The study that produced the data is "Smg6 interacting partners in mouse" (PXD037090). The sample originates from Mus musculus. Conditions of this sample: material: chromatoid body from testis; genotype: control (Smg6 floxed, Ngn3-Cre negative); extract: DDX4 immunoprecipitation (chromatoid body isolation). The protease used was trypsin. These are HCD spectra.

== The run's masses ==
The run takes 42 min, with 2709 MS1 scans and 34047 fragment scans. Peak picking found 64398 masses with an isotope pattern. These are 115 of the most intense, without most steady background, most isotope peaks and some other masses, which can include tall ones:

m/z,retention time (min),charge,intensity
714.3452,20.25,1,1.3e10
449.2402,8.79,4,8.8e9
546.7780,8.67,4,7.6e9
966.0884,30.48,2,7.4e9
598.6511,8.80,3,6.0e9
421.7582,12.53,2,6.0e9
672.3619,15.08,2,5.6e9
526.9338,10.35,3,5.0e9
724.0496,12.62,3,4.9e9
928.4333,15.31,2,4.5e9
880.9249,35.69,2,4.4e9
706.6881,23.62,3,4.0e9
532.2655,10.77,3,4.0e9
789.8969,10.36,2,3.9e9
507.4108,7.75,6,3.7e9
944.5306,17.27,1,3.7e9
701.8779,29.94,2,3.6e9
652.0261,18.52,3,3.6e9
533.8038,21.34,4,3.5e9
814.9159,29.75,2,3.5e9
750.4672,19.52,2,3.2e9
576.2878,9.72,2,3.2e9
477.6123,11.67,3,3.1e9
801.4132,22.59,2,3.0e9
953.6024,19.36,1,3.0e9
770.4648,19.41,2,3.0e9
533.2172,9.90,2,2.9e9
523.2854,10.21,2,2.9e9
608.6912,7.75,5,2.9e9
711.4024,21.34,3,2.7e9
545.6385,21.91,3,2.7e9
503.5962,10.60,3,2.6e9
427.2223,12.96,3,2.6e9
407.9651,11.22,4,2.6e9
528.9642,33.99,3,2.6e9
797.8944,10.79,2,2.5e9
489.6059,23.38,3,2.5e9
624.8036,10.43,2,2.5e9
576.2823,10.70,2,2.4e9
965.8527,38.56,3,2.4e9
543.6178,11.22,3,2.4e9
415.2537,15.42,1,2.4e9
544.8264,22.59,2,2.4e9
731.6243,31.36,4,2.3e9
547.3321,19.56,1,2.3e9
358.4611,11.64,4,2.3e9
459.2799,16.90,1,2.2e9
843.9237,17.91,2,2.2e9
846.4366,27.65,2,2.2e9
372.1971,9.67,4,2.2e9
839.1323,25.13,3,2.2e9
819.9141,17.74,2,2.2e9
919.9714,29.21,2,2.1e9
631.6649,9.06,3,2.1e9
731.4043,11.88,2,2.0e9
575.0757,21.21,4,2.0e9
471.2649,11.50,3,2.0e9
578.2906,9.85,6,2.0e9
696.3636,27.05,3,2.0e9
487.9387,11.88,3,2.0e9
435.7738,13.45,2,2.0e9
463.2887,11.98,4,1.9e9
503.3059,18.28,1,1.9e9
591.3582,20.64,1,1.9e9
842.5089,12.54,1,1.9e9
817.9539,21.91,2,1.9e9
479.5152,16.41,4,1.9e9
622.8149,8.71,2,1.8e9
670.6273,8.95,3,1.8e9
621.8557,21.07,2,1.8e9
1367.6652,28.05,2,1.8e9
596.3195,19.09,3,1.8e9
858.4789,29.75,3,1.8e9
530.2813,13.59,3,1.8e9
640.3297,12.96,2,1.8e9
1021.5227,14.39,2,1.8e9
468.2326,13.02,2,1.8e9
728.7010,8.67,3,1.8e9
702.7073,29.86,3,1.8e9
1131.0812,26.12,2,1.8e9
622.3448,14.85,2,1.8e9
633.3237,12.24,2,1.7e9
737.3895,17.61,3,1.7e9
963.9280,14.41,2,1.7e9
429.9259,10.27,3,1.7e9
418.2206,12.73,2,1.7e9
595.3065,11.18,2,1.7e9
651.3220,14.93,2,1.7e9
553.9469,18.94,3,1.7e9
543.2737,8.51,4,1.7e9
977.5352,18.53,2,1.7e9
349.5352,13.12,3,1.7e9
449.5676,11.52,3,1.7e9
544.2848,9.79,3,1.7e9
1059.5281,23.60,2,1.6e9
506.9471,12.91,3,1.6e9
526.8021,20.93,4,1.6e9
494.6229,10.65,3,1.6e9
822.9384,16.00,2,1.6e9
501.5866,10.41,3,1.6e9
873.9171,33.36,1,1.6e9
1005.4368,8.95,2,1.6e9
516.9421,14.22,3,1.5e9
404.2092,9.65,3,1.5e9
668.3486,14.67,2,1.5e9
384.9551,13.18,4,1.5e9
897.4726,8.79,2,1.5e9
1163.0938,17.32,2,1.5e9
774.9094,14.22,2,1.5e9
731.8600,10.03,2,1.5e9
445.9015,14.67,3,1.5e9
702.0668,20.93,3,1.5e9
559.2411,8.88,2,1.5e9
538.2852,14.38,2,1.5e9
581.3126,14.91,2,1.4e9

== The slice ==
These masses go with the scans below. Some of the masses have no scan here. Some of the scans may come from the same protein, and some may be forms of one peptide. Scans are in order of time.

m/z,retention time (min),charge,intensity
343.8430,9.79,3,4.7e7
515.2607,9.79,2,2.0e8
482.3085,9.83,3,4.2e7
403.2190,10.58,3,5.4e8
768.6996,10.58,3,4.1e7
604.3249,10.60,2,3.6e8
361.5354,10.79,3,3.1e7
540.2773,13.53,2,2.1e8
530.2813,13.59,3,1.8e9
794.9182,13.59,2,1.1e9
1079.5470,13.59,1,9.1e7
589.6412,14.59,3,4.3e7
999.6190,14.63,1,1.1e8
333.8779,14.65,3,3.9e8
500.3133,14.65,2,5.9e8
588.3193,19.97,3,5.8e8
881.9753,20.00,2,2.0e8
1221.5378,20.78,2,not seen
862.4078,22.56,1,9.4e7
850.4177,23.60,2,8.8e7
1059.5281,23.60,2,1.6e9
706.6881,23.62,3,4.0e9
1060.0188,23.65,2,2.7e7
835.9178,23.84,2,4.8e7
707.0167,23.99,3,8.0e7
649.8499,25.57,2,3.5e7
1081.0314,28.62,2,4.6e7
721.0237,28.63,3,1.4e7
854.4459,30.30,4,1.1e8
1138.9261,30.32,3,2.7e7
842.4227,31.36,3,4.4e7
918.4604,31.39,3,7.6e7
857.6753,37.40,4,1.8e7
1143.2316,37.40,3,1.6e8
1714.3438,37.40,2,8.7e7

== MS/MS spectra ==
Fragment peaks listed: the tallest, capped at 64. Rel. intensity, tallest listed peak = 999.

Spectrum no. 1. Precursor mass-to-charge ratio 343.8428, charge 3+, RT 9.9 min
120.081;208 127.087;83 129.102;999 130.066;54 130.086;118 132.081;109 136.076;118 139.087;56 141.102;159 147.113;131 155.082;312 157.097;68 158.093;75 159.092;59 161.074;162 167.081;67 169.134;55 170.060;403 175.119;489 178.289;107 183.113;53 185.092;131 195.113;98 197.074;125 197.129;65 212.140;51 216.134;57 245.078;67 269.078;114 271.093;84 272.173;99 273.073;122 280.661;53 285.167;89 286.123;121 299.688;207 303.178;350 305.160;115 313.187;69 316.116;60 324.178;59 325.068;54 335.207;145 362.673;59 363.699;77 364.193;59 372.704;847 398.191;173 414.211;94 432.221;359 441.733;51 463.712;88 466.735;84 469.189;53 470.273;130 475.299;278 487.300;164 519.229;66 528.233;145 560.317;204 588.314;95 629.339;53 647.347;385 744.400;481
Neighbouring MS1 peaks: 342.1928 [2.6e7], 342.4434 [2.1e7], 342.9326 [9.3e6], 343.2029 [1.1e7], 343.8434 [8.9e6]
Match: PGMPSKEQR
How sure: secure
Protein: ATP-dependent RNA helicase DDX4 (Ddx4, Q61496)
Peak identities:
y6++: 372.704
y1: 175.119
y6: 744.400
y5: 647.347
y3: 432.221
y2: 303.178
b2: 155.082
y4: 560.317
int PS: 185.092
b3: 286.123
y3-H2O: 414.211
y2-H2O: 285.167
y8++: 466.735
a2: 127.087
y6-H2O++: 363.699
y1-NH3: 158.093
int PSK: 313.187
int PS-CO: 157.097
int PS-H2O: 167.081
y5++: 324.178
y6-NH3++: 364.193
int SK: 216.134
y4++: 280.661
y5-H2O: 629.339

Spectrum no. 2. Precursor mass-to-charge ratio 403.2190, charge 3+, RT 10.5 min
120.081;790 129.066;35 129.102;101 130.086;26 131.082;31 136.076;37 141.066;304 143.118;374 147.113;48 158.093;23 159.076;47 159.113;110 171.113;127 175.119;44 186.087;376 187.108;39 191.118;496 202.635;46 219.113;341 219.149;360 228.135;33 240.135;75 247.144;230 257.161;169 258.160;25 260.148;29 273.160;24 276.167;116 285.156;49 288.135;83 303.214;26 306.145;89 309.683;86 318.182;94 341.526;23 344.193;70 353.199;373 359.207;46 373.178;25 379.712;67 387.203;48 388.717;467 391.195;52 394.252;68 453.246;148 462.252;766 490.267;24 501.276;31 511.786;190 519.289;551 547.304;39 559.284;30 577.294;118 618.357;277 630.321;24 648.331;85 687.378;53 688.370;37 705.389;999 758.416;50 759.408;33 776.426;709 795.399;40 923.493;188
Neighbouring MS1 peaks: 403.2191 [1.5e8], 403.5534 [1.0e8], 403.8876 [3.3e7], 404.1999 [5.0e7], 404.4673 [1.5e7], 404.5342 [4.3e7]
Match: GGAVFASVDTRK
How sure: secure
Protein: ATP-dependent RNA helicase DDX4 (Ddx4, Q61496)
Peak identities:
y6: 705.389
immonium F: 120.081
y8++: 462.252
y7: 776.426
y4: 519.289
int FA-CO: 191.118
y7++: 388.717
b3: 186.087
int AV-CO: 143.118
y6++: 353.199
int VF-CO: 219.149
int FA: 219.113
int AS-H2O: 141.066
y5: 618.357
int VF: 247.144
y9++: 511.786
y8: 923.493
a4: 257.161
y8-H2O++: 453.246
int AV: 171.113
int SV-CO: 159.113
y1-H2O: 129.102
int AVF: 318.182
int FAS: 306.145
y5++: 309.683
int FAS-H2O: 288.135
y6-H2O++: 344.193
y7-H2O++: 379.712
y6-H2O: 687.378
y7-H2O: 758.416
b4: 285.156
y1: 147.113
int AS: 159.076
y3++: 202.635
int SV: 187.108
y10++: 547.304
y6-NH3: 688.370
int GA: 129.066
int GAV: 228.135
int AS-CO: 131.082
y4-H2O: 501.276
y4++: 260.148
y2: 303.214
y1-NH3: 130.086
a3: 158.093
y9+++: 341.526

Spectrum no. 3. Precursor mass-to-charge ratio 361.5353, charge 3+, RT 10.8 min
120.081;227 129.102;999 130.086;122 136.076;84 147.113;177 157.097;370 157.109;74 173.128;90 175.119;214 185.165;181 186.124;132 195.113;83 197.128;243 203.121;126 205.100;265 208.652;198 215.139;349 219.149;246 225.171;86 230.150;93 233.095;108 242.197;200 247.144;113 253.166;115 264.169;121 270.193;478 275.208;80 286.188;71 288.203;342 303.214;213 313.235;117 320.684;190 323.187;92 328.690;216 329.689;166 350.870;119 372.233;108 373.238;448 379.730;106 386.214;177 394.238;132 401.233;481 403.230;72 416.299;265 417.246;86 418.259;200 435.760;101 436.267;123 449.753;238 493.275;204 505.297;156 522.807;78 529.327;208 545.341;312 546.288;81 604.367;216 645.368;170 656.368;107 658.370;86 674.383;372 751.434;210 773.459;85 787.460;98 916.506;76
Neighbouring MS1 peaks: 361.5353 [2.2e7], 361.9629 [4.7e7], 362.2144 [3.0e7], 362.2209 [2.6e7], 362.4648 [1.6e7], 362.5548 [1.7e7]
Match: TMVFVETKK
How sure: probable
Protein: ATP-dependent RNA helicase DDX4 (Ddx4, Q61496)
Peak identities:
y1-H2O: 129.102
a2: 205.100
immonium F: 120.081
y5: 604.367
y6: 751.434
y1: 147.113
y4: 505.297
y1-NH3: 130.086
b2: 233.095
y7-NH3++: 417.246
y2: 275.208

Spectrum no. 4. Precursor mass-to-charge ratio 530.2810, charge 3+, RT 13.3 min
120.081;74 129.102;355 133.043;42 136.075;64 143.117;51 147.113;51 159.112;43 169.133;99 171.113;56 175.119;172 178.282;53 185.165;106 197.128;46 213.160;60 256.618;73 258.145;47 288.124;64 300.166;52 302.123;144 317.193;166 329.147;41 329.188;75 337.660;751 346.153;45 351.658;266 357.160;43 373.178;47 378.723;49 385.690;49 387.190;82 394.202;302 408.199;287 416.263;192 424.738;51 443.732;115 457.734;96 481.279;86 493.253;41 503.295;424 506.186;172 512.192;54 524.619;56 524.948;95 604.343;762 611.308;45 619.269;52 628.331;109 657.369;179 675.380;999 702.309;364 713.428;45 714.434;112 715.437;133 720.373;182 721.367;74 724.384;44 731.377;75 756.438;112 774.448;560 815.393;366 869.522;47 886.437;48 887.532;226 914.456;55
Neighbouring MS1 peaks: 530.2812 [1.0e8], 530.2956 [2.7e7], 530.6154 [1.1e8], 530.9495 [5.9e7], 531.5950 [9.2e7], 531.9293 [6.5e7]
Match: C(cam)GKC(cam)PVLVATSVAAR
How sure: secure
Protein: ATP-dependent RNA helicase DDX4 (Ddx4, Q61496)
Peak identities:
y7: 675.380
y6: 604.343
y8: 774.448
y5: 503.295
b7: 815.393
b6: 702.309
b7++: 408.199
b6++: 351.658
y9: 887.532
y4: 416.263
y7-H2O: 657.369
b4: 506.186
y1: 175.119
y3: 317.193
b5++: 302.123
y8-H2O: 756.438
int VL-CO: 185.165
int PV-CO: 169.133
b8++: 457.734
y7-H2O++: 329.188
int VL: 213.160
int VA: 171.113
b8: 914.456
y3-NH3: 300.166
int VA-CO: 143.117
y8-H2O++: 378.723
int SVA: 258.145
y9-H2O: 869.522
int PV: 197.128
b3: 346.153
int C(cam)PV: 357.160
a1: 133.043
b9++: 493.253

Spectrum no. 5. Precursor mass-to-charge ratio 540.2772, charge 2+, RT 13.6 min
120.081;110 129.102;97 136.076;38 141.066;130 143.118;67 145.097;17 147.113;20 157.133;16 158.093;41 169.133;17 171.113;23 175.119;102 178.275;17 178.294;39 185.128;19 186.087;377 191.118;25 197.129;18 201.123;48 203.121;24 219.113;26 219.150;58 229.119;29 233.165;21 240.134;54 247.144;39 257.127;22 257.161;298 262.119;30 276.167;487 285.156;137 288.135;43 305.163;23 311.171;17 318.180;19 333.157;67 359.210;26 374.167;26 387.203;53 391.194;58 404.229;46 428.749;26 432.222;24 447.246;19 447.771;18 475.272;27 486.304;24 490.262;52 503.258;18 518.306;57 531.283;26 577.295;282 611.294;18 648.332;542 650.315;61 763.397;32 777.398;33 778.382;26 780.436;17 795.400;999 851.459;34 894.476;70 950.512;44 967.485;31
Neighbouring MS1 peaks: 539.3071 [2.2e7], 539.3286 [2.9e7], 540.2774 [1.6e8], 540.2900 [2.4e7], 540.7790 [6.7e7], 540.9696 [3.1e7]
Compared with scan 2, the neutral mass is about 128.10 Da lighter. Recurring here: that scan's b3 and b4. Moved by the same mass: that scan's y2 to 175.119 (y1 here), y4 to 391.194 (y3 here), y5 to 490.262 (y4 here), y6 to 577.295 (y5 here), y7 to 648.332 (y6 here).
Match: GGAVFASVDTR
How sure: secure
Protein: ATP-dependent RNA helicase DDX4 (Ddx4, Q61496)
Peak identities:
y7: 795.400
y6: 648.332
y2: 276.167
b3: 186.087
a4: 257.161
y5: 577.295
b4: 285.156
immonium F: 120.081
y1: 175.119
y8: 894.476
int AV-CO: 143.118
int VF-CO: 219.150
y3: 391.194
y4: 490.262
a5: 404.229
a3: 158.093
int VF: 247.144
y3-NH3: 374.167
int FA: 219.113
int FA-CO: 191.118
b5: 432.222
int AV: 171.113
int AVF: 318.180
b6: 503.258

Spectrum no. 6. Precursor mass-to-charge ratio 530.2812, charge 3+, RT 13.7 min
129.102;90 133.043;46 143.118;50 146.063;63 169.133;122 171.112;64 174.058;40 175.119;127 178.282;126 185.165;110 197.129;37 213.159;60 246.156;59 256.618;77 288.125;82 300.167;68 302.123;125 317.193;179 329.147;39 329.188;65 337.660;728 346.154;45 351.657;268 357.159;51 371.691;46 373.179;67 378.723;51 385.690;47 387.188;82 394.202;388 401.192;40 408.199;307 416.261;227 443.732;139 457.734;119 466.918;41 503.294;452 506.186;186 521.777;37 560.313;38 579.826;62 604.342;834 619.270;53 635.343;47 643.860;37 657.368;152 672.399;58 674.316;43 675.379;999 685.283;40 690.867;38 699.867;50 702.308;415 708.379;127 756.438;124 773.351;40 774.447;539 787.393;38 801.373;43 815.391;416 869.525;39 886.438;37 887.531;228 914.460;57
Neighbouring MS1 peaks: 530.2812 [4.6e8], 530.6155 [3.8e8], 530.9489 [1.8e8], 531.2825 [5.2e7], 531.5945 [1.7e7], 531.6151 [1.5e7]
Same precursor as scan 4 and at about the same time. The peaks in common include scan 4's y1, y3, y4, y5, y6, y7, y8 and y9.
Match: C(cam)GKC(cam)PVLVATSVAAR
How sure: secure
Protein: ATP-dependent RNA helicase DDX4 (Ddx4, Q61496)
Peak identities:
y7: 675.379
y6: 604.342
y8: 774.447
y5: 503.294
b7: 815.391
b6: 702.308
b7++: 408.199
b6++: 351.657
y9: 887.531
y4: 416.261
b4: 506.186
y3: 317.193
y7-H2O: 657.368
y1: 175.119
b5++: 302.123
y8-H2O: 756.438
int PV-CO: 169.133
b8++: 457.734
int VL-CO: 185.165
y3-NH3: 300.167
y7-H2O++: 329.188
int VA: 171.112
int VL: 213.159
y2: 246.156
b8: 914.460
int C(cam)PV: 357.159
y8-H2O++: 378.723
int VA-CO: 143.118
a1: 133.043
b3: 346.154
a6: 674.316
b6-NH3: 685.283
y9-H2O: 869.525
a7: 787.393
int PV: 197.129

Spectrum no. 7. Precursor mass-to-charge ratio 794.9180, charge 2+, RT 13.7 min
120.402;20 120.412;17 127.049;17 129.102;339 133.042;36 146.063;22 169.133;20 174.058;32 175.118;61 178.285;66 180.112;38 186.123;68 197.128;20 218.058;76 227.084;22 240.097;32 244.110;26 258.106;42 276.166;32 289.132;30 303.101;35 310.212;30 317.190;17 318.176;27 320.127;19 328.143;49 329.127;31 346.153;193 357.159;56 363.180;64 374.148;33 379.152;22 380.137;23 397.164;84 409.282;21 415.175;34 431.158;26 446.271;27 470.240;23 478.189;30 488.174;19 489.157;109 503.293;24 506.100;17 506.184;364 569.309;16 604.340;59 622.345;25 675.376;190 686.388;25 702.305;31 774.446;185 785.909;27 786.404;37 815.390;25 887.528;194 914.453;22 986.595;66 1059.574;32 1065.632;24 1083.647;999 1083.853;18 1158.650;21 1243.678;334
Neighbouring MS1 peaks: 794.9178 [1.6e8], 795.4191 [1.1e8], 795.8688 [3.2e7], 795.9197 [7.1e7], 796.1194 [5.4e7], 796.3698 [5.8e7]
The same neutral mass as scan 4, in a different charge state and at about the same time. Shared peaks include that scan's b8, y1, y3, y5, y6, y7, y8 and y9.
Match: C(cam)GKC(cam)PVLVATSVAAR
How sure: secure
Protein: ATP-dependent RNA helicase DDX4 (Ddx4, Q61496)
Peak identities:
y11: 1083.647
b4: 506.184
y12: 1243.678
y9: 887.528
b3: 346.153
y7: 675.376
y8: 774.446
b4-NH3: 489.157
b2: 218.058
int GK: 186.123
y10: 986.595
y1: 175.118
y6: 604.340
int C(cam)PV: 357.159
b3-H2O: 328.143
p-NH3++: 786.404
a1: 133.042
b3-NH3: 329.127
b6: 702.305
int PVL: 310.212
int KC(cam): 289.132
a4: 478.189
p-H2O++: 785.909
y12++: 622.345
y13++: 686.388
b7: 815.390
y5: 503.293
y11-H2O: 1065.632
int C(cam)PVL: 470.240
b8: 914.453
int PVLV: 409.282
int PV-CO: 169.133
int PV: 197.128
b4-H2O: 488.174
y3: 317.190

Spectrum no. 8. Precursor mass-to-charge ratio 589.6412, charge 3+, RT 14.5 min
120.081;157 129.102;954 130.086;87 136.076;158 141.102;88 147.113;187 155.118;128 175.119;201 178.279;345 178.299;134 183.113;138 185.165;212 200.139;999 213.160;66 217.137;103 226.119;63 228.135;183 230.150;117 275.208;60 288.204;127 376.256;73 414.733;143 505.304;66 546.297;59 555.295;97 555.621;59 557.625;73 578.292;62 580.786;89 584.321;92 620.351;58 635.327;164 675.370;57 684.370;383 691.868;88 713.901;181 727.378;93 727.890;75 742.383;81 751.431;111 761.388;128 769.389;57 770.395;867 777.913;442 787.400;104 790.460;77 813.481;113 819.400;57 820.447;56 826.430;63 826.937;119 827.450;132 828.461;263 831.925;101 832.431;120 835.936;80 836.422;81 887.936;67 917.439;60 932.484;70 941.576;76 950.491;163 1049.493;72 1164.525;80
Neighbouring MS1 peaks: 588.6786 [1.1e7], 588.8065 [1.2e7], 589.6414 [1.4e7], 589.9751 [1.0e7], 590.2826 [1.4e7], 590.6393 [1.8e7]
Against scan 3, the neutral mass is about 684.32 Da heavier. The peaks in common include scan 3's y1, y2 and y6.
Match: NIGDERTMVFVETKK
How sure: secure
Protein: ATP-dependent RNA helicase DDX4 (Ddx4, Q61496)
Peak identities:
a2: 200.139
y1-H2O: 129.102
y13++: 770.395
y11++: 684.370
y1: 147.113
b2: 228.135
immonium F: 120.081
y13-H2O++: 761.388
y14++: 826.937
y6: 751.431
y1-NH3: 130.086
y3: 376.256
y2: 275.208
y11-H2O++: 675.370

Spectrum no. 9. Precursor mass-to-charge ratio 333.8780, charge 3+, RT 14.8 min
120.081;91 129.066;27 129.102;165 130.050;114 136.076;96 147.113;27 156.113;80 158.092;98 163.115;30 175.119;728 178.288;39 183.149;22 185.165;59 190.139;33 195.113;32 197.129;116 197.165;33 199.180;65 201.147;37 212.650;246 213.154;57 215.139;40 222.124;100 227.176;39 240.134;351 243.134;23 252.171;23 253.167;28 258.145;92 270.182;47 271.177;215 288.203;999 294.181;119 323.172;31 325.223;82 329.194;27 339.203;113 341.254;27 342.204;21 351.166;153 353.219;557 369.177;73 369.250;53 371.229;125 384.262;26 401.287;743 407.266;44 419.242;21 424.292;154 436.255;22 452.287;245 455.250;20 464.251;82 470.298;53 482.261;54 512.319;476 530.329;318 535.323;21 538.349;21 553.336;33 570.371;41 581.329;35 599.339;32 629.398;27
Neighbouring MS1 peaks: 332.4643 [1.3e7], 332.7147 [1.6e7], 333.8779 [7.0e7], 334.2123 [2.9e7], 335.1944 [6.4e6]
Match: EKLVEILR
How sure: secure
Protein: ATP-dependent RNA helicase DDX4 (Ddx4, Q61496)
Peak identities:
y2: 288.203
y3: 401.287
y1: 175.119
b3-H2O: 353.219
y4-H2O: 512.319
b2-H2O: 240.134
y4: 530.329
b4-H2O: 452.287
y2-NH3: 271.177
b3: 371.229
y1-NH3: 158.092
b2: 258.145
int IL-CO: 199.180
b4: 470.298
int EI-CO: 215.139
int IL: 227.176
y3++: 201.147
b5-H2O: 581.329
b5: 599.339
int KLV: 341.254
y5: 629.398
y3-NH3: 384.262
int EI: 243.134
int LVE: 342.204

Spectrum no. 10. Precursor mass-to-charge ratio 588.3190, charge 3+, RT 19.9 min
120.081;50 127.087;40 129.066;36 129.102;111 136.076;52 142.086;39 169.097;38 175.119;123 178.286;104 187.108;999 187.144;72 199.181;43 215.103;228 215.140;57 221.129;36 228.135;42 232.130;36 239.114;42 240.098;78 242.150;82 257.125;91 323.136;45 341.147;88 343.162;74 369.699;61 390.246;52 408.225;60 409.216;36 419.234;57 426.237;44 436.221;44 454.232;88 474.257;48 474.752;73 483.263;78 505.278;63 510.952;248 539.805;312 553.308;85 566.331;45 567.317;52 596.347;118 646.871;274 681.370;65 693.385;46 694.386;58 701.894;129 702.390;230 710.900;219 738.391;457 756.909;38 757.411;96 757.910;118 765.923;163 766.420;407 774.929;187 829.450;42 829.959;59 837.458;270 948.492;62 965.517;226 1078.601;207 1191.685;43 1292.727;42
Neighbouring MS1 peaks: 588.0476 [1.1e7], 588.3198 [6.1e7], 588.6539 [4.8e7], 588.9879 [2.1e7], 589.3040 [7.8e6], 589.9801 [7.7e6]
Match: DVQQTILQVGQYSKR
How sure: secure
Protein: ATP-dependent RNA helicase DDX4 (Ddx4, Q61496)
Peak identities:
a2: 187.108
y6: 738.391
y13-NH3++: 766.420
y9++: 539.805
y11++: 646.871
y7: 837.458
y12-NH3++: 702.390
b2: 215.103
y8: 965.517
y12++: 710.900
y9: 1078.601
y13++: 774.929
y13-H2O++: 765.923
y12-H2O++: 701.894
y1: 175.119
y10++: 596.347
int QQ: 257.125
y4: 553.308
int LQ: 242.150
y8++: 483.263
b3: 343.162
y8-NH3++: 474.752
int TI-CO: 187.144
y5: 681.370
y8-NH3: 948.492
y6++: 369.699
int TI: 215.140
y7++: 419.234
immonium Y: 136.076
y3: 390.246
y8-H2O++: 474.257
y10: 1191.685
int VQ: 228.135
y11: 1292.727

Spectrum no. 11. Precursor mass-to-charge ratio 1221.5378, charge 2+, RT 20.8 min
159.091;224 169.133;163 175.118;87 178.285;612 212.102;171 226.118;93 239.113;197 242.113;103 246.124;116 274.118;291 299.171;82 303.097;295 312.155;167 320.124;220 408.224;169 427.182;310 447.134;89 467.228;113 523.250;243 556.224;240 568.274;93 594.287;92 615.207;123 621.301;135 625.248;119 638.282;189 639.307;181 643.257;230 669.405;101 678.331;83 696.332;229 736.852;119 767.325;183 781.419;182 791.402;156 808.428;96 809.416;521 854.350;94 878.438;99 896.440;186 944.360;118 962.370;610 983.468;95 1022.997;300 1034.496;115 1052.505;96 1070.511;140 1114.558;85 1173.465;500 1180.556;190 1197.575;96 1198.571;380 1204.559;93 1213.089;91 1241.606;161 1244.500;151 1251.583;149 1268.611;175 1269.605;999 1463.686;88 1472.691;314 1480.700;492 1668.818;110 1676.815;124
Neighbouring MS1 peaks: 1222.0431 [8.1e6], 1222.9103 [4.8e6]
Match: HTLN(deam)TAGISSSQAPNPVDDESWD
How sure: probable
Protein: ATP-dependent RNA helicase DDX4 (Ddx4, Q61496)
Peak identities:
b13: 1269.605
y8: 962.370
b8: 809.416
y10: 1173.465
b15: 1480.700
b12: 1198.571
int PVDD: 427.182
int SW: 274.118
int PNPVD: 523.250
int PVDDE: 556.224
int PVDDES: 643.257
b7: 696.332
immonium W: 159.091
y2: 320.124
b2: 239.113
b12-H2O: 1180.556
b9: 896.440
a8: 781.419
b6: 639.307
int PN: 212.102
int PNPV: 408.224
int PVD: 312.155
a13: 1241.606
b8-H2O: 791.402
y11: 1244.500
b13-H2O: 1251.583
b11: 1070.511
b6-H2O: 621.301
b17: 1676.815
y8-H2O: 944.360
int SW-CO: 246.124
b4: 467.228
b9-H2O: 878.438
b11-H2O: 1052.505
b10: 983.468
b5: 568.274
int DDES: 447.134
b15-NH3: 1463.686

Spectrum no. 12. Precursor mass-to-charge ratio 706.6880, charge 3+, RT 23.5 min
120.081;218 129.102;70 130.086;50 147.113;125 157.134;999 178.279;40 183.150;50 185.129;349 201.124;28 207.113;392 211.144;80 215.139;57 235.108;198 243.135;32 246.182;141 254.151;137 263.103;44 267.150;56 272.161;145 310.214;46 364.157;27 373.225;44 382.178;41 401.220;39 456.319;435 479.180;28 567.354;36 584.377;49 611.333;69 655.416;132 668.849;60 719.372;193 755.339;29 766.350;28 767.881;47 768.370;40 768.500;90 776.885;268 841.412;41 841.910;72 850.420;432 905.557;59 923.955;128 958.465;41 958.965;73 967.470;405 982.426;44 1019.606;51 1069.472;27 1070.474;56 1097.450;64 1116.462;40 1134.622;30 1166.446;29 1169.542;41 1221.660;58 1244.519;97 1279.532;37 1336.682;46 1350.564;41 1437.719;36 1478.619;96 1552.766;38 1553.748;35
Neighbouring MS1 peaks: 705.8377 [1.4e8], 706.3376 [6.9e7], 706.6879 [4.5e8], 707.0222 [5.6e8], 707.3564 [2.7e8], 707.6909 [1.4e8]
Match: AISFFDTDSDNHLAQPLVK
How sure: secure
Protein: ATP-dependent RNA helicase DDX4 (Ddx4, Q61496)
Peak identities:
a2: 157.134
y4: 456.319
y15++: 850.420
y17++: 967.470
int SF-CO: 207.113
b2: 185.129
y14++: 776.885
immonium F: 120.081
int SF: 235.108
y13++: 719.372
b3: 272.161
y2: 246.182
b3-H2O: 254.151
y6: 655.416
y16++: 923.955
y1: 147.113
y7: 768.500
int PL: 211.144
y17-NH3++: 958.965
y15-NH3++: 841.910
y1-H2O: 129.102
y11++: 611.333
y12++: 668.849
y8: 905.557
y11: 1221.660
y9: 1019.606
y1-NH3: 130.086
int PL-CO: 183.150
y5: 584.377
y14-H2O++: 767.881
y12: 1336.682
int PLV: 310.214
int FD: 263.103
y15-H2O++: 841.412
y17-H2O++: 958.465
b12: 1350.564
int SFF: 382.178
y14-NH3++: 768.370
b4-H2O: 401.220
y14: 1552.766
y5-NH3: 567.354
y10: 1134.622
int IS: 201.124
int FDTD: 479.180

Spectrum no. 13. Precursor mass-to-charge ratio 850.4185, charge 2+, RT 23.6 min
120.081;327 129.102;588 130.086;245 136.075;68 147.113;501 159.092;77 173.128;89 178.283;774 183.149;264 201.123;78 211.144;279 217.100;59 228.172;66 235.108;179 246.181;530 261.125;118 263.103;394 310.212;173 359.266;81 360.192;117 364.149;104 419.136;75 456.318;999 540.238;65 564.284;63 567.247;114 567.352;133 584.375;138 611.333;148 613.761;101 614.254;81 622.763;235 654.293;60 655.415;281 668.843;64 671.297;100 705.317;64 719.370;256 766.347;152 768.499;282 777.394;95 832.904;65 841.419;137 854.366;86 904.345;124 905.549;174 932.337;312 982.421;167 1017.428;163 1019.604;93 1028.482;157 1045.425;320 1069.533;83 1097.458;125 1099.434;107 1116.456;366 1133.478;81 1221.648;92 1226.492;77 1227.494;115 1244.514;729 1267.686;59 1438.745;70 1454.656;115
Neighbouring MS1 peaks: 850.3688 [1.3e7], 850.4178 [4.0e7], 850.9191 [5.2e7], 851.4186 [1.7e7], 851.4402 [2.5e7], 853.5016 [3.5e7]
Compared with scan 12, the neutral mass is about 418.22 Da lighter. The two peak together, so the shorter may have broken off the longer in the ion source. Recurring here: scan 12's y6, y7, y8, y9, y11, y11++, y12++ and y13++. Shifted by that mass: scan 12's b12 to 932.337 (b8 here).
Match: FDTDSDNHLAQPLVK
How sure: secure
Protein: ATP-dependent RNA helicase DDX4 (Ddx4, Q61496)
Peak identities:
y4: 456.318
b11: 1244.514
y1-H2O: 129.102
y2: 246.181
y1: 147.113
b2: 263.103
b10: 1116.456
immonium F: 120.081
b9: 1045.425
b8: 932.337
y7: 768.499
y6: 655.415
int PL: 211.144
int PL-CO: 183.149
y13++: 719.370
y1-NH3: 130.086
b11++: 622.763
a2: 235.108
y8: 905.549
int PLV: 310.212
a9: 1017.428
y11++: 611.333
y5: 584.375
p-H2O++: 841.419
y5-NH3: 567.352
a8: 904.345
b13: 1454.656
b11-NH3: 1227.494
b10-NH3: 1099.434
b3: 364.149
b11-H2O++: 613.761
b12++: 671.297
y9: 1019.604
y11: 1221.648
y3: 359.266
b11-NH3++: 614.254
b11-H2O: 1226.492
y2-H2O: 228.172
y12++: 668.843

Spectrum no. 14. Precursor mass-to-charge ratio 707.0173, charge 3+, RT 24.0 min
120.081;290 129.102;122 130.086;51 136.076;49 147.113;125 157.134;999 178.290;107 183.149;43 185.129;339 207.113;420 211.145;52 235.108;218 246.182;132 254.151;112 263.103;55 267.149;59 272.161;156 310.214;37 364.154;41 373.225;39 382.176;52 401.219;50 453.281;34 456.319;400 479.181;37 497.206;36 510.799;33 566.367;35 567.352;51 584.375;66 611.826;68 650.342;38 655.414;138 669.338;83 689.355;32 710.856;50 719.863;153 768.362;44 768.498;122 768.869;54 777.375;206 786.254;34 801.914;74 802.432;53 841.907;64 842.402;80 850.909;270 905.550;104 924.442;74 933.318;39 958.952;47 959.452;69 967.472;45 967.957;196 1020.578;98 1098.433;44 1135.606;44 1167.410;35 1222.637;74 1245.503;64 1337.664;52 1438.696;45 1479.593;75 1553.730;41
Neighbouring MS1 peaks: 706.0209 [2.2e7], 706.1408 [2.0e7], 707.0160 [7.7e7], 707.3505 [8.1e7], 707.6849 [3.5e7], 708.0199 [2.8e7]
Relative to scan 12, this peptide measures about 0.99 Da heavier. Recurring here: that scan's b3, y1, y2, y4, y5, y6, y7 and y8. Moved by the same mass, divided by the ion's charge: that scan's y9 to 1020.578, y10 to 1135.606, y11 to 1222.637, y11++ to 611.826, y12 to 1337.664.
Match: AISFFDTDSDN(deam)HLAQPLVK
How sure: secure
Protein: ATP-dependent RNA helicase DDX4 (Ddx4, Q61496)
Peak identities:
a2: 157.134
int SF-CO: 207.113
y4: 456.319
b2: 185.129
immonium F: 120.081
y15++: 850.909
int SF: 235.108
y14++: 777.375
y17++: 967.957
b3: 272.161
y13++: 719.863
y6: 655.414
y2: 246.182
y1: 147.113
y7: 768.498
y1-H2O: 129.102
b3-H2O: 254.151
y8: 905.550
y9: 1020.578
y12++: 669.338
y15-NH3++: 842.402
y16++: 924.442
y11: 1222.637
y17-NH3++: 959.452
y11++: 611.826
y5: 584.375
y15-H2O++: 841.907
int FD: 263.103
y14-NH3++: 768.869
int SFF: 382.176
y12: 1337.664
int PL: 211.145
y1-NH3: 130.086
y5-NH3: 567.352
y13-H2O++: 710.856
b4-H2O: 401.219
y17-H2O++: 958.952
y13: 1438.696
y14-H2O++: 768.362
y10: 1135.606
int PL-CO: 183.149
y14: 1553.730
int PLV: 310.214
int SFFD: 497.206
y8++: 453.281
y9++: 510.799

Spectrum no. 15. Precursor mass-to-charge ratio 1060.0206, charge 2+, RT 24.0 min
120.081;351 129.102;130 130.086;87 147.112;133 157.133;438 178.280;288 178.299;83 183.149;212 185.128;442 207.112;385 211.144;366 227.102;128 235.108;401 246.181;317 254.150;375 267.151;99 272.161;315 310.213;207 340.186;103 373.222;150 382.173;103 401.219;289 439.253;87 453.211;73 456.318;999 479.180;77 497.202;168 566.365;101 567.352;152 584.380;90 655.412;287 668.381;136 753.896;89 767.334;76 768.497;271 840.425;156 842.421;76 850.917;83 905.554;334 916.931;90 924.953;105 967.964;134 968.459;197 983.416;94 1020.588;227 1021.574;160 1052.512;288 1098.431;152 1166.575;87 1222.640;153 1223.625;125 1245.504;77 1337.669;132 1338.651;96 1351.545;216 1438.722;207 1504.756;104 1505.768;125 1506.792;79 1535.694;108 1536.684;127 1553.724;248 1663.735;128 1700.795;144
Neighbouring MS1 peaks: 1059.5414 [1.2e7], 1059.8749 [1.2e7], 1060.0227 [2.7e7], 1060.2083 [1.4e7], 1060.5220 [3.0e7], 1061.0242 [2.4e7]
Same neutral mass as scan 14, in a different charge state and at about the same time. Shared peaks include that scan's y8, y9, y11, y12, y13, y14, y15++ and y17++.
Match: AISFFDTDSDN(deam)HLAQPLVK
How sure: secure
Protein: ATP-dependent RNA helicase DDX4 (Ddx4, Q61496)
Peak identities:
y4: 456.318
b2: 185.128
a2: 157.133
int SF: 235.108
int SF-CO: 207.112
b3-H2O: 254.150
int PL: 211.144
immonium F: 120.081
y8: 905.554
y2: 246.181
b3: 272.161
b4-H2O: 401.219
y6: 655.412
y7: 768.497
y14: 1553.724
y9: 1020.588
b12: 1351.545
int PL-CO: 183.149
y13: 1438.722
int PLV: 310.213
y17++ 13C: 968.459
int SFFD: 497.202
y11: 1222.640
y5-NH3: 567.352
y15: 1700.795
y17++: 967.964
y1: 147.112
y12: 1337.669
y1-H2O: 129.102
b15: 1663.735
b14: 1535.694
int SFF: 382.173
y5: 584.380
y1-NH3: 130.086
y15++: 850.917
int FDTD: 479.180

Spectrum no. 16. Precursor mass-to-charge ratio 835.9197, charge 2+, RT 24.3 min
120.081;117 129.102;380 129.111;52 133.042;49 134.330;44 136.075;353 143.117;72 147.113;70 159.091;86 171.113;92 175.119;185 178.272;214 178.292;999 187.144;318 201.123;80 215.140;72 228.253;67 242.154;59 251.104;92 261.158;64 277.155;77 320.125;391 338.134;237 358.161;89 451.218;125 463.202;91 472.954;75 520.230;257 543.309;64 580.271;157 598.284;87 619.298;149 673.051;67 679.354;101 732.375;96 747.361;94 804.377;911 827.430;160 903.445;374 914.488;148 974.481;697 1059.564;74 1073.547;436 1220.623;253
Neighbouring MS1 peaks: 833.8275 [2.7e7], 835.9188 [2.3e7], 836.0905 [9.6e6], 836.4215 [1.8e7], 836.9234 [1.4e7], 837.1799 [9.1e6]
Match: SSYLFVAVGQVGGAC(cam)R
How sure: secure
Protein: ATP-dependent RNA helicase DDX4 (Ddx4, Q61496)
Peak identities:
y8: 804.377
y10: 974.481
y11: 1073.547
b3-H2O: 320.125
y9: 903.445
immonium Y: 136.075
y5: 520.230
y12: 1220.623
b3: 338.134
y1: 175.119
b5-H2O: 580.271
y6: 619.298
b4: 451.218
immonium F: 120.081
b6-H2O: 679.354
y7: 747.361
int VA: 171.113
int SY: 251.104
y4: 463.202
b5: 598.284
int YL: 277.155
int VA-CO: 143.117
int LF: 261.158
immonium C(cam): 133.042

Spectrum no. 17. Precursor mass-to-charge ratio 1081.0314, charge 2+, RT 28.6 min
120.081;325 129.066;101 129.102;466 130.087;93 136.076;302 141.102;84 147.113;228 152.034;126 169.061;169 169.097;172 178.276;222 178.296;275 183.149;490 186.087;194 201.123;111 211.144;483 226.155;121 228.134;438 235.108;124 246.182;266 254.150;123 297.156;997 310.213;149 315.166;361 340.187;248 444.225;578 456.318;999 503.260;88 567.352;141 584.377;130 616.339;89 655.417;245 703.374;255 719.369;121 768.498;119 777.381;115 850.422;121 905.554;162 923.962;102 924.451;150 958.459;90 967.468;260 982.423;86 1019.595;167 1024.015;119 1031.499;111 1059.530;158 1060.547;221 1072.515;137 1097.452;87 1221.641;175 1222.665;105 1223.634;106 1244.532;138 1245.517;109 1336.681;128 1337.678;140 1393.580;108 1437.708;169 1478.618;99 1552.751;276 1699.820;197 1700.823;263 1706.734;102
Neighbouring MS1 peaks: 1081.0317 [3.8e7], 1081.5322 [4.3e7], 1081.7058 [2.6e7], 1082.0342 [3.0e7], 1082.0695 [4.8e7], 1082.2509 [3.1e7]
Against scan 12, the neutral mass is about 43.01 Da heavier. Shared peaks include that scan's y9, y11, y12, y13++, y14, y15++, y16++ and y17++. Moved by the same mass: scan 12's b2 to 228.134, b3 to 315.166, b12 to 1393.580.
Match: (carb)-AISFFDTDSDNHLAQPLVK
How sure: probable
Protein: ATP-dependent RNA helicase DDX4 (Ddx4, Q61496)
Peak identities:
y4: 456.318
b3-H2O: 297.156
b4-H2O: 444.225
int PL-CO: 183.149
int PL: 211.144
y1-H2O: 129.102
b2: 228.134
b3: 315.166
immonium F: 120.081
y14: 1552.751
y2: 246.182
y15 13C: 1700.823
y17++: 967.468
y6: 655.417
y1: 147.113
y15: 1699.820
y11: 1221.641
y13: 1437.708
y9: 1019.595
y8: 905.554
int PLV: 310.213
y5-NH3: 567.352
y12 13C: 1337.678
p-NH3++: 1072.515
y5: 584.377
y12: 1336.681
int SF: 235.108
y15++: 850.422
y13++: 719.369
y7: 768.498
y18++: 1024.015
int IS: 201.123
b12: 1393.580
y16++: 923.962
y1-NH3: 130.087
b17++: 958.459

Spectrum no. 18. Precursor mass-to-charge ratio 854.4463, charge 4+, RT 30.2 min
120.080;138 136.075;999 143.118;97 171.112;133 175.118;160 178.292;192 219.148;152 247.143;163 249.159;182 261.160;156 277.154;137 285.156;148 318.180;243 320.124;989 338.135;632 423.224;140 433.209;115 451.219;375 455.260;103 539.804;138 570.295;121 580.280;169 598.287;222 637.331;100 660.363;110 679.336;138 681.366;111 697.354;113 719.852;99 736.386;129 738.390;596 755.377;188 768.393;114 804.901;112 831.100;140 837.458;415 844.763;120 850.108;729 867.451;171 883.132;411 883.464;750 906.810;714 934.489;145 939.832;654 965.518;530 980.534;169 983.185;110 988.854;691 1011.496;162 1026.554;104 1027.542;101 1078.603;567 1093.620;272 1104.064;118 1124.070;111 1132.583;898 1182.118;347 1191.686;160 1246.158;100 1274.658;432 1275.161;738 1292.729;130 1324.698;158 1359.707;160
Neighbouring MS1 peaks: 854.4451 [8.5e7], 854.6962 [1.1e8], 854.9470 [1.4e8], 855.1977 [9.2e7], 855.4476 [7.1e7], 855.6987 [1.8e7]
Against scan 10, this peptide measures about 1651.82 Da heavier. The peaks in common include that scan's y5, y6, y7, y8, y9, y9++, y10 and y11.
Match: SSYLFVAVGQVGGAC(cam)RDVQQTILQVGQYSKR
How sure: secure
Protein: ATP-dependent RNA helicase DDX4 (Ddx4, Q61496)
Peak identities:
immonium Y: 136.075
b3-H2O: 320.124
y20++: 1132.583
y24+++ 13C: 883.464
y23++ 13C: 1275.161
y23+++: 850.108
y25+++: 906.810
y27+++: 988.854
y26+++: 939.832
b3: 338.135
y6: 738.390
y9: 1078.603
y8: 965.518
y23++: 1274.658
y7: 837.458
y24+++: 883.132
b4: 451.219
y21++: 1182.118
int FVA: 318.180
b5: 598.287
int YL-CO: 249.159
b5-H2O: 580.280
int FV: 247.143
y25++: 1359.707
y1: 175.118
y10: 1191.686
int LF: 261.160
int FV-CO: 219.148
int VGQ: 285.156
a4: 423.224
y22+++: 831.100
y9++: 539.804
immonium F: 120.080
int YL: 277.154
int VA: 171.112
y11: 1292.729
y19+++: 736.386
a5: 570.295
y19++: 1104.064
b4-H2O: 433.209
b7: 768.393
b6: 697.354
y20-NH3++: 1124.070
y5: 681.366
y28+++: 1026.554
y22++: 1246.158
int VA-CO: 143.118

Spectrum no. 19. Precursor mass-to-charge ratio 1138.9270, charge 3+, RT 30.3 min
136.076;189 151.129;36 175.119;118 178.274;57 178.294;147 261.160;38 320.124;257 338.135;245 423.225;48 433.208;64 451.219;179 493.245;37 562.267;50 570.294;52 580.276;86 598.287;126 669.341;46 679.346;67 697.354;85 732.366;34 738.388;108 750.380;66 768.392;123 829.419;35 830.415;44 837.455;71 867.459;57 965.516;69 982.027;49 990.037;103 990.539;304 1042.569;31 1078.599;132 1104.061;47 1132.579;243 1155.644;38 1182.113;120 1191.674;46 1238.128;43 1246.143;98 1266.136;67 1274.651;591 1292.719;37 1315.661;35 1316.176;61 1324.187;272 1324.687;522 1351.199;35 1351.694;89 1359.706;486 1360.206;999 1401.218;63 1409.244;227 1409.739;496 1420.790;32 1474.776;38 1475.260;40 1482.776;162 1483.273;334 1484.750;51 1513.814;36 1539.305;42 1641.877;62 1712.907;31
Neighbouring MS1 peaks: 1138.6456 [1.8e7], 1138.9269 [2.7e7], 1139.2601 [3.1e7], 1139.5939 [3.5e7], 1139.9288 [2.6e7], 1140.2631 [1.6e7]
The same neutral mass as scan 18, in a different charge state and at about the same time. Shared peaks include that scan's y10, y11, y19++, y20++, y21++, y22++, y23++ and y25++.
Match: SSYLFVAVGQVGGAC(cam)RDVQQTILQVGQYSKR
How sure: secure
Protein: ATP-dependent RNA helicase DDX4 (Ddx4, Q61496)
Peak identities:
y25++ 13C: 1360.206
y23++: 1274.651
y24++ 13C: 1324.687
y26++ 13C: 1409.739
y25++: 1359.706
y27++ 13C: 1483.273
y24++: 1324.187
b3-H2O: 320.124
b3: 338.135
y20++: 1132.579
y26++: 1409.244
immonium Y: 136.076
b4: 451.219
y27++: 1482.776
y9: 1078.599
b5: 598.287
b7: 768.392
y21++: 1182.113
y1: 175.119
y6: 738.388
y22++: 1246.143
y25-NH3++ 13C: 1351.694
b5-H2O: 580.276
b6: 697.354
y7: 837.455
y8: 965.516
y23-NH3++: 1266.136
b6-H2O: 679.346
b7-H2O: 750.380
b4-H2O: 433.208
b8: 867.459
a5: 570.294
a4: 423.225
y19++: 1104.061
y10: 1191.674
y28++: 1539.305
int LF: 261.160
y11: 1292.719
y25-NH3++: 1351.199
y12: 1420.790

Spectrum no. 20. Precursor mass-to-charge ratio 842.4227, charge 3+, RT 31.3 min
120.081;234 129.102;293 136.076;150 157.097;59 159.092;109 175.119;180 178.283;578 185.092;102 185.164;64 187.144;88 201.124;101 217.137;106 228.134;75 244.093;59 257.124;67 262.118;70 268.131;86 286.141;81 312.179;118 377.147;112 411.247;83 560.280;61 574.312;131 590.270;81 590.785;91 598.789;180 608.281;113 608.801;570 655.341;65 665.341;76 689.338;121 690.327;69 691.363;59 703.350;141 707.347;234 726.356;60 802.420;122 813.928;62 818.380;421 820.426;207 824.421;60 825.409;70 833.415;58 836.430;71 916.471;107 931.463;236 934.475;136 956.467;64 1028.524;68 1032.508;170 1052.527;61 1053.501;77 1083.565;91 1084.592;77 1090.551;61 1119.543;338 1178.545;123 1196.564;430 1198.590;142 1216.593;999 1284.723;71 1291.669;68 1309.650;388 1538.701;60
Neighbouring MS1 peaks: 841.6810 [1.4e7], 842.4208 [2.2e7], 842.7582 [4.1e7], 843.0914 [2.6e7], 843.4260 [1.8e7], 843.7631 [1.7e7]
Match: ENVQHVINFDLPSTIDEYVHR
How sure: secure
Protein: ATP-dependent RNA helicase DDX4 (Ddx4, Q61496)
Peak identities:
y10: 1216.593
y10++: 608.801
b10: 1196.564
y6: 818.380
b11: 1309.650
y9: 1119.543
y7: 931.463
immonium F: 120.081
b6: 707.347
b7: 820.426
b10++: 598.789
y1: 175.119
y8: 1032.508
immonium Y: 136.076
y20++: 1198.590
y5: 703.350
b8: 934.475
y4: 574.312
b10-H2O: 1178.545
b7-H2O: 802.420
b6-H2O: 689.338
y2: 312.179
b5: 608.281
int NFD: 377.147
b8-H2O: 916.471
int PS: 185.092
int PST-H2O: 268.131
y3: 411.247
int PST: 286.141
b5-H2O: 590.270
y11++: 665.341
int VQ: 228.134
int NF: 262.118
b6-NH3: 690.327
b11++: 655.341
y9++: 560.280
int PS-CO: 157.097
b2: 244.093

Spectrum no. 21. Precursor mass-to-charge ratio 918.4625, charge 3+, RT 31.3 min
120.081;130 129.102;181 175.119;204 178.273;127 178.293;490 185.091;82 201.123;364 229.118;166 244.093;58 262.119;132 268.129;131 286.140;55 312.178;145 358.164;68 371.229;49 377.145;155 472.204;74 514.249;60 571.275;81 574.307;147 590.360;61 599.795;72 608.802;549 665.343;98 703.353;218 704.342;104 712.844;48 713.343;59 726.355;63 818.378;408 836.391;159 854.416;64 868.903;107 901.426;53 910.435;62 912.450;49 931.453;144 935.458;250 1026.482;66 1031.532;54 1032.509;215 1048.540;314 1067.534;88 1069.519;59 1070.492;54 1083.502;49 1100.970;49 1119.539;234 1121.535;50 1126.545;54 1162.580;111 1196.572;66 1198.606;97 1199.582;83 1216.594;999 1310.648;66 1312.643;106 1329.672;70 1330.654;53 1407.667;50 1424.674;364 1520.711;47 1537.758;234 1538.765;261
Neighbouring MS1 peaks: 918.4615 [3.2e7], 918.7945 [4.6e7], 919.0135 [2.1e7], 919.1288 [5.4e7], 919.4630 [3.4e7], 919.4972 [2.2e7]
Compared with scan 20, this peptide measures about 228.12 Da heavier. Shared peaks include that scan's y6, y7, y8, y9, y10, y10++, y11++ and y20++. Shifted by that mass: scan 20's b2 to 472.204 (b4 here), b5 to 836.391 (b7 here), b6 to 935.458 (b8 here), b7 to 1048.540 (b9 here), b8 to 1162.580 (b10 here).
Match: DIENVQHVINFDLPSTIDEYVHR
How sure: probable
Protein: ATP-dependent RNA helicase DDX4 (Ddx4, Q61496)
Peak identities:
y10: 1216.594
y10++: 608.802
y6: 818.378
b12: 1424.674
a2: 201.123
b9: 1048.540
b13 13C: 1538.765
b8: 935.458
y9: 1119.539
b13: 1537.758
y5: 703.353
y8: 1032.509
y1: 175.119
b2: 229.118
b7: 836.391
int NFD: 377.145
y4: 574.307
y2: 312.178
y7: 931.453
int NF: 262.119
int PST-H2O: 268.129
immonium F: 120.081
b10: 1162.580
y11-NH3: 1312.643
y11++: 665.343
y20++: 1198.606
int PS: 185.091
b5: 571.275
b4: 472.204
y10-H2O++: 599.795
y11: 1329.672
b3: 358.164
y22-H2O++: 1310.648
int PSTID: 514.249
b12++ 13C: 713.343
int EN: 244.093
int PST: 286.140
b12-NH3: 1407.667
p-H2O+++: 912.450
b12++: 712.844

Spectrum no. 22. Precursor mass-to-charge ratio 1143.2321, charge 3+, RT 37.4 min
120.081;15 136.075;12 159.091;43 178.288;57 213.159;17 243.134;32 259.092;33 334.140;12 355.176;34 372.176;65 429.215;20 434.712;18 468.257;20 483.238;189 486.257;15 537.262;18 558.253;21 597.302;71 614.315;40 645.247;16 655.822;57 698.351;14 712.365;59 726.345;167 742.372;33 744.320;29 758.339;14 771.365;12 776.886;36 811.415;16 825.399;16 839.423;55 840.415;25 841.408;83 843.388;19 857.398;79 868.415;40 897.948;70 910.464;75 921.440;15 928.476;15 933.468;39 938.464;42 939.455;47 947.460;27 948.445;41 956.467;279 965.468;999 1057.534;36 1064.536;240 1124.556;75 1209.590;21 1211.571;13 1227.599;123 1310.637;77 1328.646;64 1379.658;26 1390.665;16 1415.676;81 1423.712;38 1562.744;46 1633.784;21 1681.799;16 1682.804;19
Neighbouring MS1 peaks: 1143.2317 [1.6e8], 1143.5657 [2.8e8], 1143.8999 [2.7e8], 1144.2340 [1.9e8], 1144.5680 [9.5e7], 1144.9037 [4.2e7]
Match: VLSDAQQDVPAWLEEIAFSTYVPPSFSSSTR
How sure: secure
Protein: ATP-dependent RNA helicase DDX4 (Ddx4, Q61496)
Peak identities:
y9: 965.468
b9: 956.467
y10: 1064.536
y9++: 483.238
int PAWLEE: 726.345
y11: 1227.599
y13: 1415.676
b8: 857.398
b12: 1310.637
b11: 1124.556
int PAWLE: 597.302
int LEE: 372.176
y12: 1328.646
y12-H2O++: 655.822
y14: 1562.744
immonium W: 159.091
y17++: 938.464
y9-NH3: 948.445
b6: 614.315
y8: 868.415
b13: 1423.712
int PAW: 355.176
b7: 742.372
int EE: 259.092
int LE: 243.134
y9-H2O: 947.460
y11-H2O: 1209.590
y15: 1633.784
int WLEE: 558.253
int PAWL: 468.257
int WLE: 429.215
b15 13C: 1682.804
y8++: 434.712
y5: 537.262
b2: 213.159
b15: 1681.799
b5: 486.257
a9: 928.476
immonium F: 120.081
immonium Y: 136.075
y7: 771.365

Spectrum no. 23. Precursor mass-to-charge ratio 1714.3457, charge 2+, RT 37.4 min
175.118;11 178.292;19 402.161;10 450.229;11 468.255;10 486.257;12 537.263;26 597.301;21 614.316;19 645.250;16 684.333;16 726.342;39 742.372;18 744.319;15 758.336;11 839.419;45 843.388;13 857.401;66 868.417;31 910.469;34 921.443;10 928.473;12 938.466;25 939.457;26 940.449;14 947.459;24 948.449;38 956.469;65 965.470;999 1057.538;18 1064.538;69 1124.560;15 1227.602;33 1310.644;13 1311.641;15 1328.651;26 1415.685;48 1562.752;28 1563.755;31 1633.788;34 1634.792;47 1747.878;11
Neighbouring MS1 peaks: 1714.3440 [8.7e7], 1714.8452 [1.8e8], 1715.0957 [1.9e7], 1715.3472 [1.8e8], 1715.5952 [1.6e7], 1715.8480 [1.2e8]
The same neutral mass as scan 22, at another charge and at about the same time. The peaks in common include scan 22's y9, y10, y11, y12, y13, y14, y15 and y17++.
Match: VLSDAQQDVPAWLEEIAFSTYVPPSFSSSTR
How sure: secure
Protein: ATP-dependent RNA helicase DDX4 (Ddx4, Q61496)
Peak identities:
y9: 965.470
y10: 1064.538
b8: 857.401
b9: 956.469
y13: 1415.685
y15 13C: 1634.792
int PAWLEE: 726.342
y9-NH3: 948.449
y15: 1633.788
y11: 1227.602
y8: 868.417
y14 13C: 1563.755
y14: 1562.752
y5: 537.263
y12: 1328.651
y17++: 938.466
y9-H2O: 947.459
int PAWLE: 597.301
b6: 614.316
b7: 742.372
y6: 684.333
b11: 1124.560
b12 13C: 1311.641
b12: 1310.644
b5: 486.257
a9: 928.473
y1: 175.118
y4: 450.229
int SDAQ: 402.161

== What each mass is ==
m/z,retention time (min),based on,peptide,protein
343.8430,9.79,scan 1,PGMPSKEQR,Ddx4
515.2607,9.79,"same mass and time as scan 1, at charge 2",PGMPSKEQR,Ddx4
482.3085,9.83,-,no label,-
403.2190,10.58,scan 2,GGAVFASVDTRK,Ddx4
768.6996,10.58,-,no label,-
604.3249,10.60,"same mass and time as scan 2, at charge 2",GGAVFASVDTRK,Ddx4
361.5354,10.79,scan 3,TMVFVETKK,Ddx4
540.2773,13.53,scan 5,GGAVFASVDTR,Ddx4
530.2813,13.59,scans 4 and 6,C(cam)GKC(cam)PVLVATSVAAR,Ddx4
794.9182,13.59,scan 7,C(cam)GKC(cam)PVLVATSVAAR,Ddx4
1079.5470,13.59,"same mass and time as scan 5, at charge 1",GGAVFASVDTR,Ddx4
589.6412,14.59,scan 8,NIGDERTMVFVETKK,Ddx4
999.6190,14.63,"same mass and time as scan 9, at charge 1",EKLVEILR,Ddx4
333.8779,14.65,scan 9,EKLVEILR,Ddx4
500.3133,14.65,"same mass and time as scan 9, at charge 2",EKLVEILR,Ddx4
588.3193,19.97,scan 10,DVQQTILQVGQYSKR,Ddx4
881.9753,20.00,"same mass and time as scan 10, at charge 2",DVQQTILQVGQYSKR,Ddx4
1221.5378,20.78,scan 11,HTLN(deam)TAGISSSQAPNPVDDESWD,Ddx4
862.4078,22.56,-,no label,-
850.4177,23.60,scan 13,FDTDSDNHLAQPLVK,Ddx4
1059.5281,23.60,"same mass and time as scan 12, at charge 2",AISFFDTDSDNHLAQPLVK,Ddx4
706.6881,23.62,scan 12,AISFFDTDSDNHLAQPLVK,Ddx4
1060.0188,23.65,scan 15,AISFFDTDSDN(deam)HLAQPLVK,Ddx4
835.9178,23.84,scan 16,SSYLFVAVGQVGGAC(cam)R,Ddx4
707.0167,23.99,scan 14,AISFFDTDSDN(deam)HLAQPLVK,Ddx4
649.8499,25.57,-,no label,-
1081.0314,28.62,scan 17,(carb)-AISFFDTDSDNHLAQPLVK,Ddx4
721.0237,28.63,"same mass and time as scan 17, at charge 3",(carb)-AISFFDTDSDNHLAQPLVK,Ddx4
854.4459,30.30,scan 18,SSYLFVAVGQVGGAC(cam)RDVQQTILQVGQYSKR,Ddx4
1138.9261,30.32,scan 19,SSYLFVAVGQVGGAC(cam)RDVQQTILQVGQYSKR,Ddx4
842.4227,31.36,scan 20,ENVQHVINFDLPSTIDEYVHR,Ddx4
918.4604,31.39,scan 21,DIENVQHVINFDLPSTIDEYVHR,Ddx4
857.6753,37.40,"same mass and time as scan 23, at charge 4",VLSDAQQDVPAWLEEIAFSTYVPPSFSSSTR,Ddx4
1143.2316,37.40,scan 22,VLSDAQQDVPAWLEEIAFSTYVPPSFSSSTR,Ddx4
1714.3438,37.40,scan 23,VLSDAQQDVPAWLEEIAFSTYVPPSFSSSTR,Ddx4

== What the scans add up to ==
- Scans 1, 2, 3, 4, 5, 6, 7, 8, 9, 10, 11, 12, 13, 14, 15, 16, 17, 18, 19, 20, 21, 22 and 23: 16 peptides of ATP-dependent RNA helicase DDX4 (Ddx4, Q61496). These scans cover residues 440-448, 471-524, 561-575, 578-600, 613-674 and 680-702 of its 702 residues.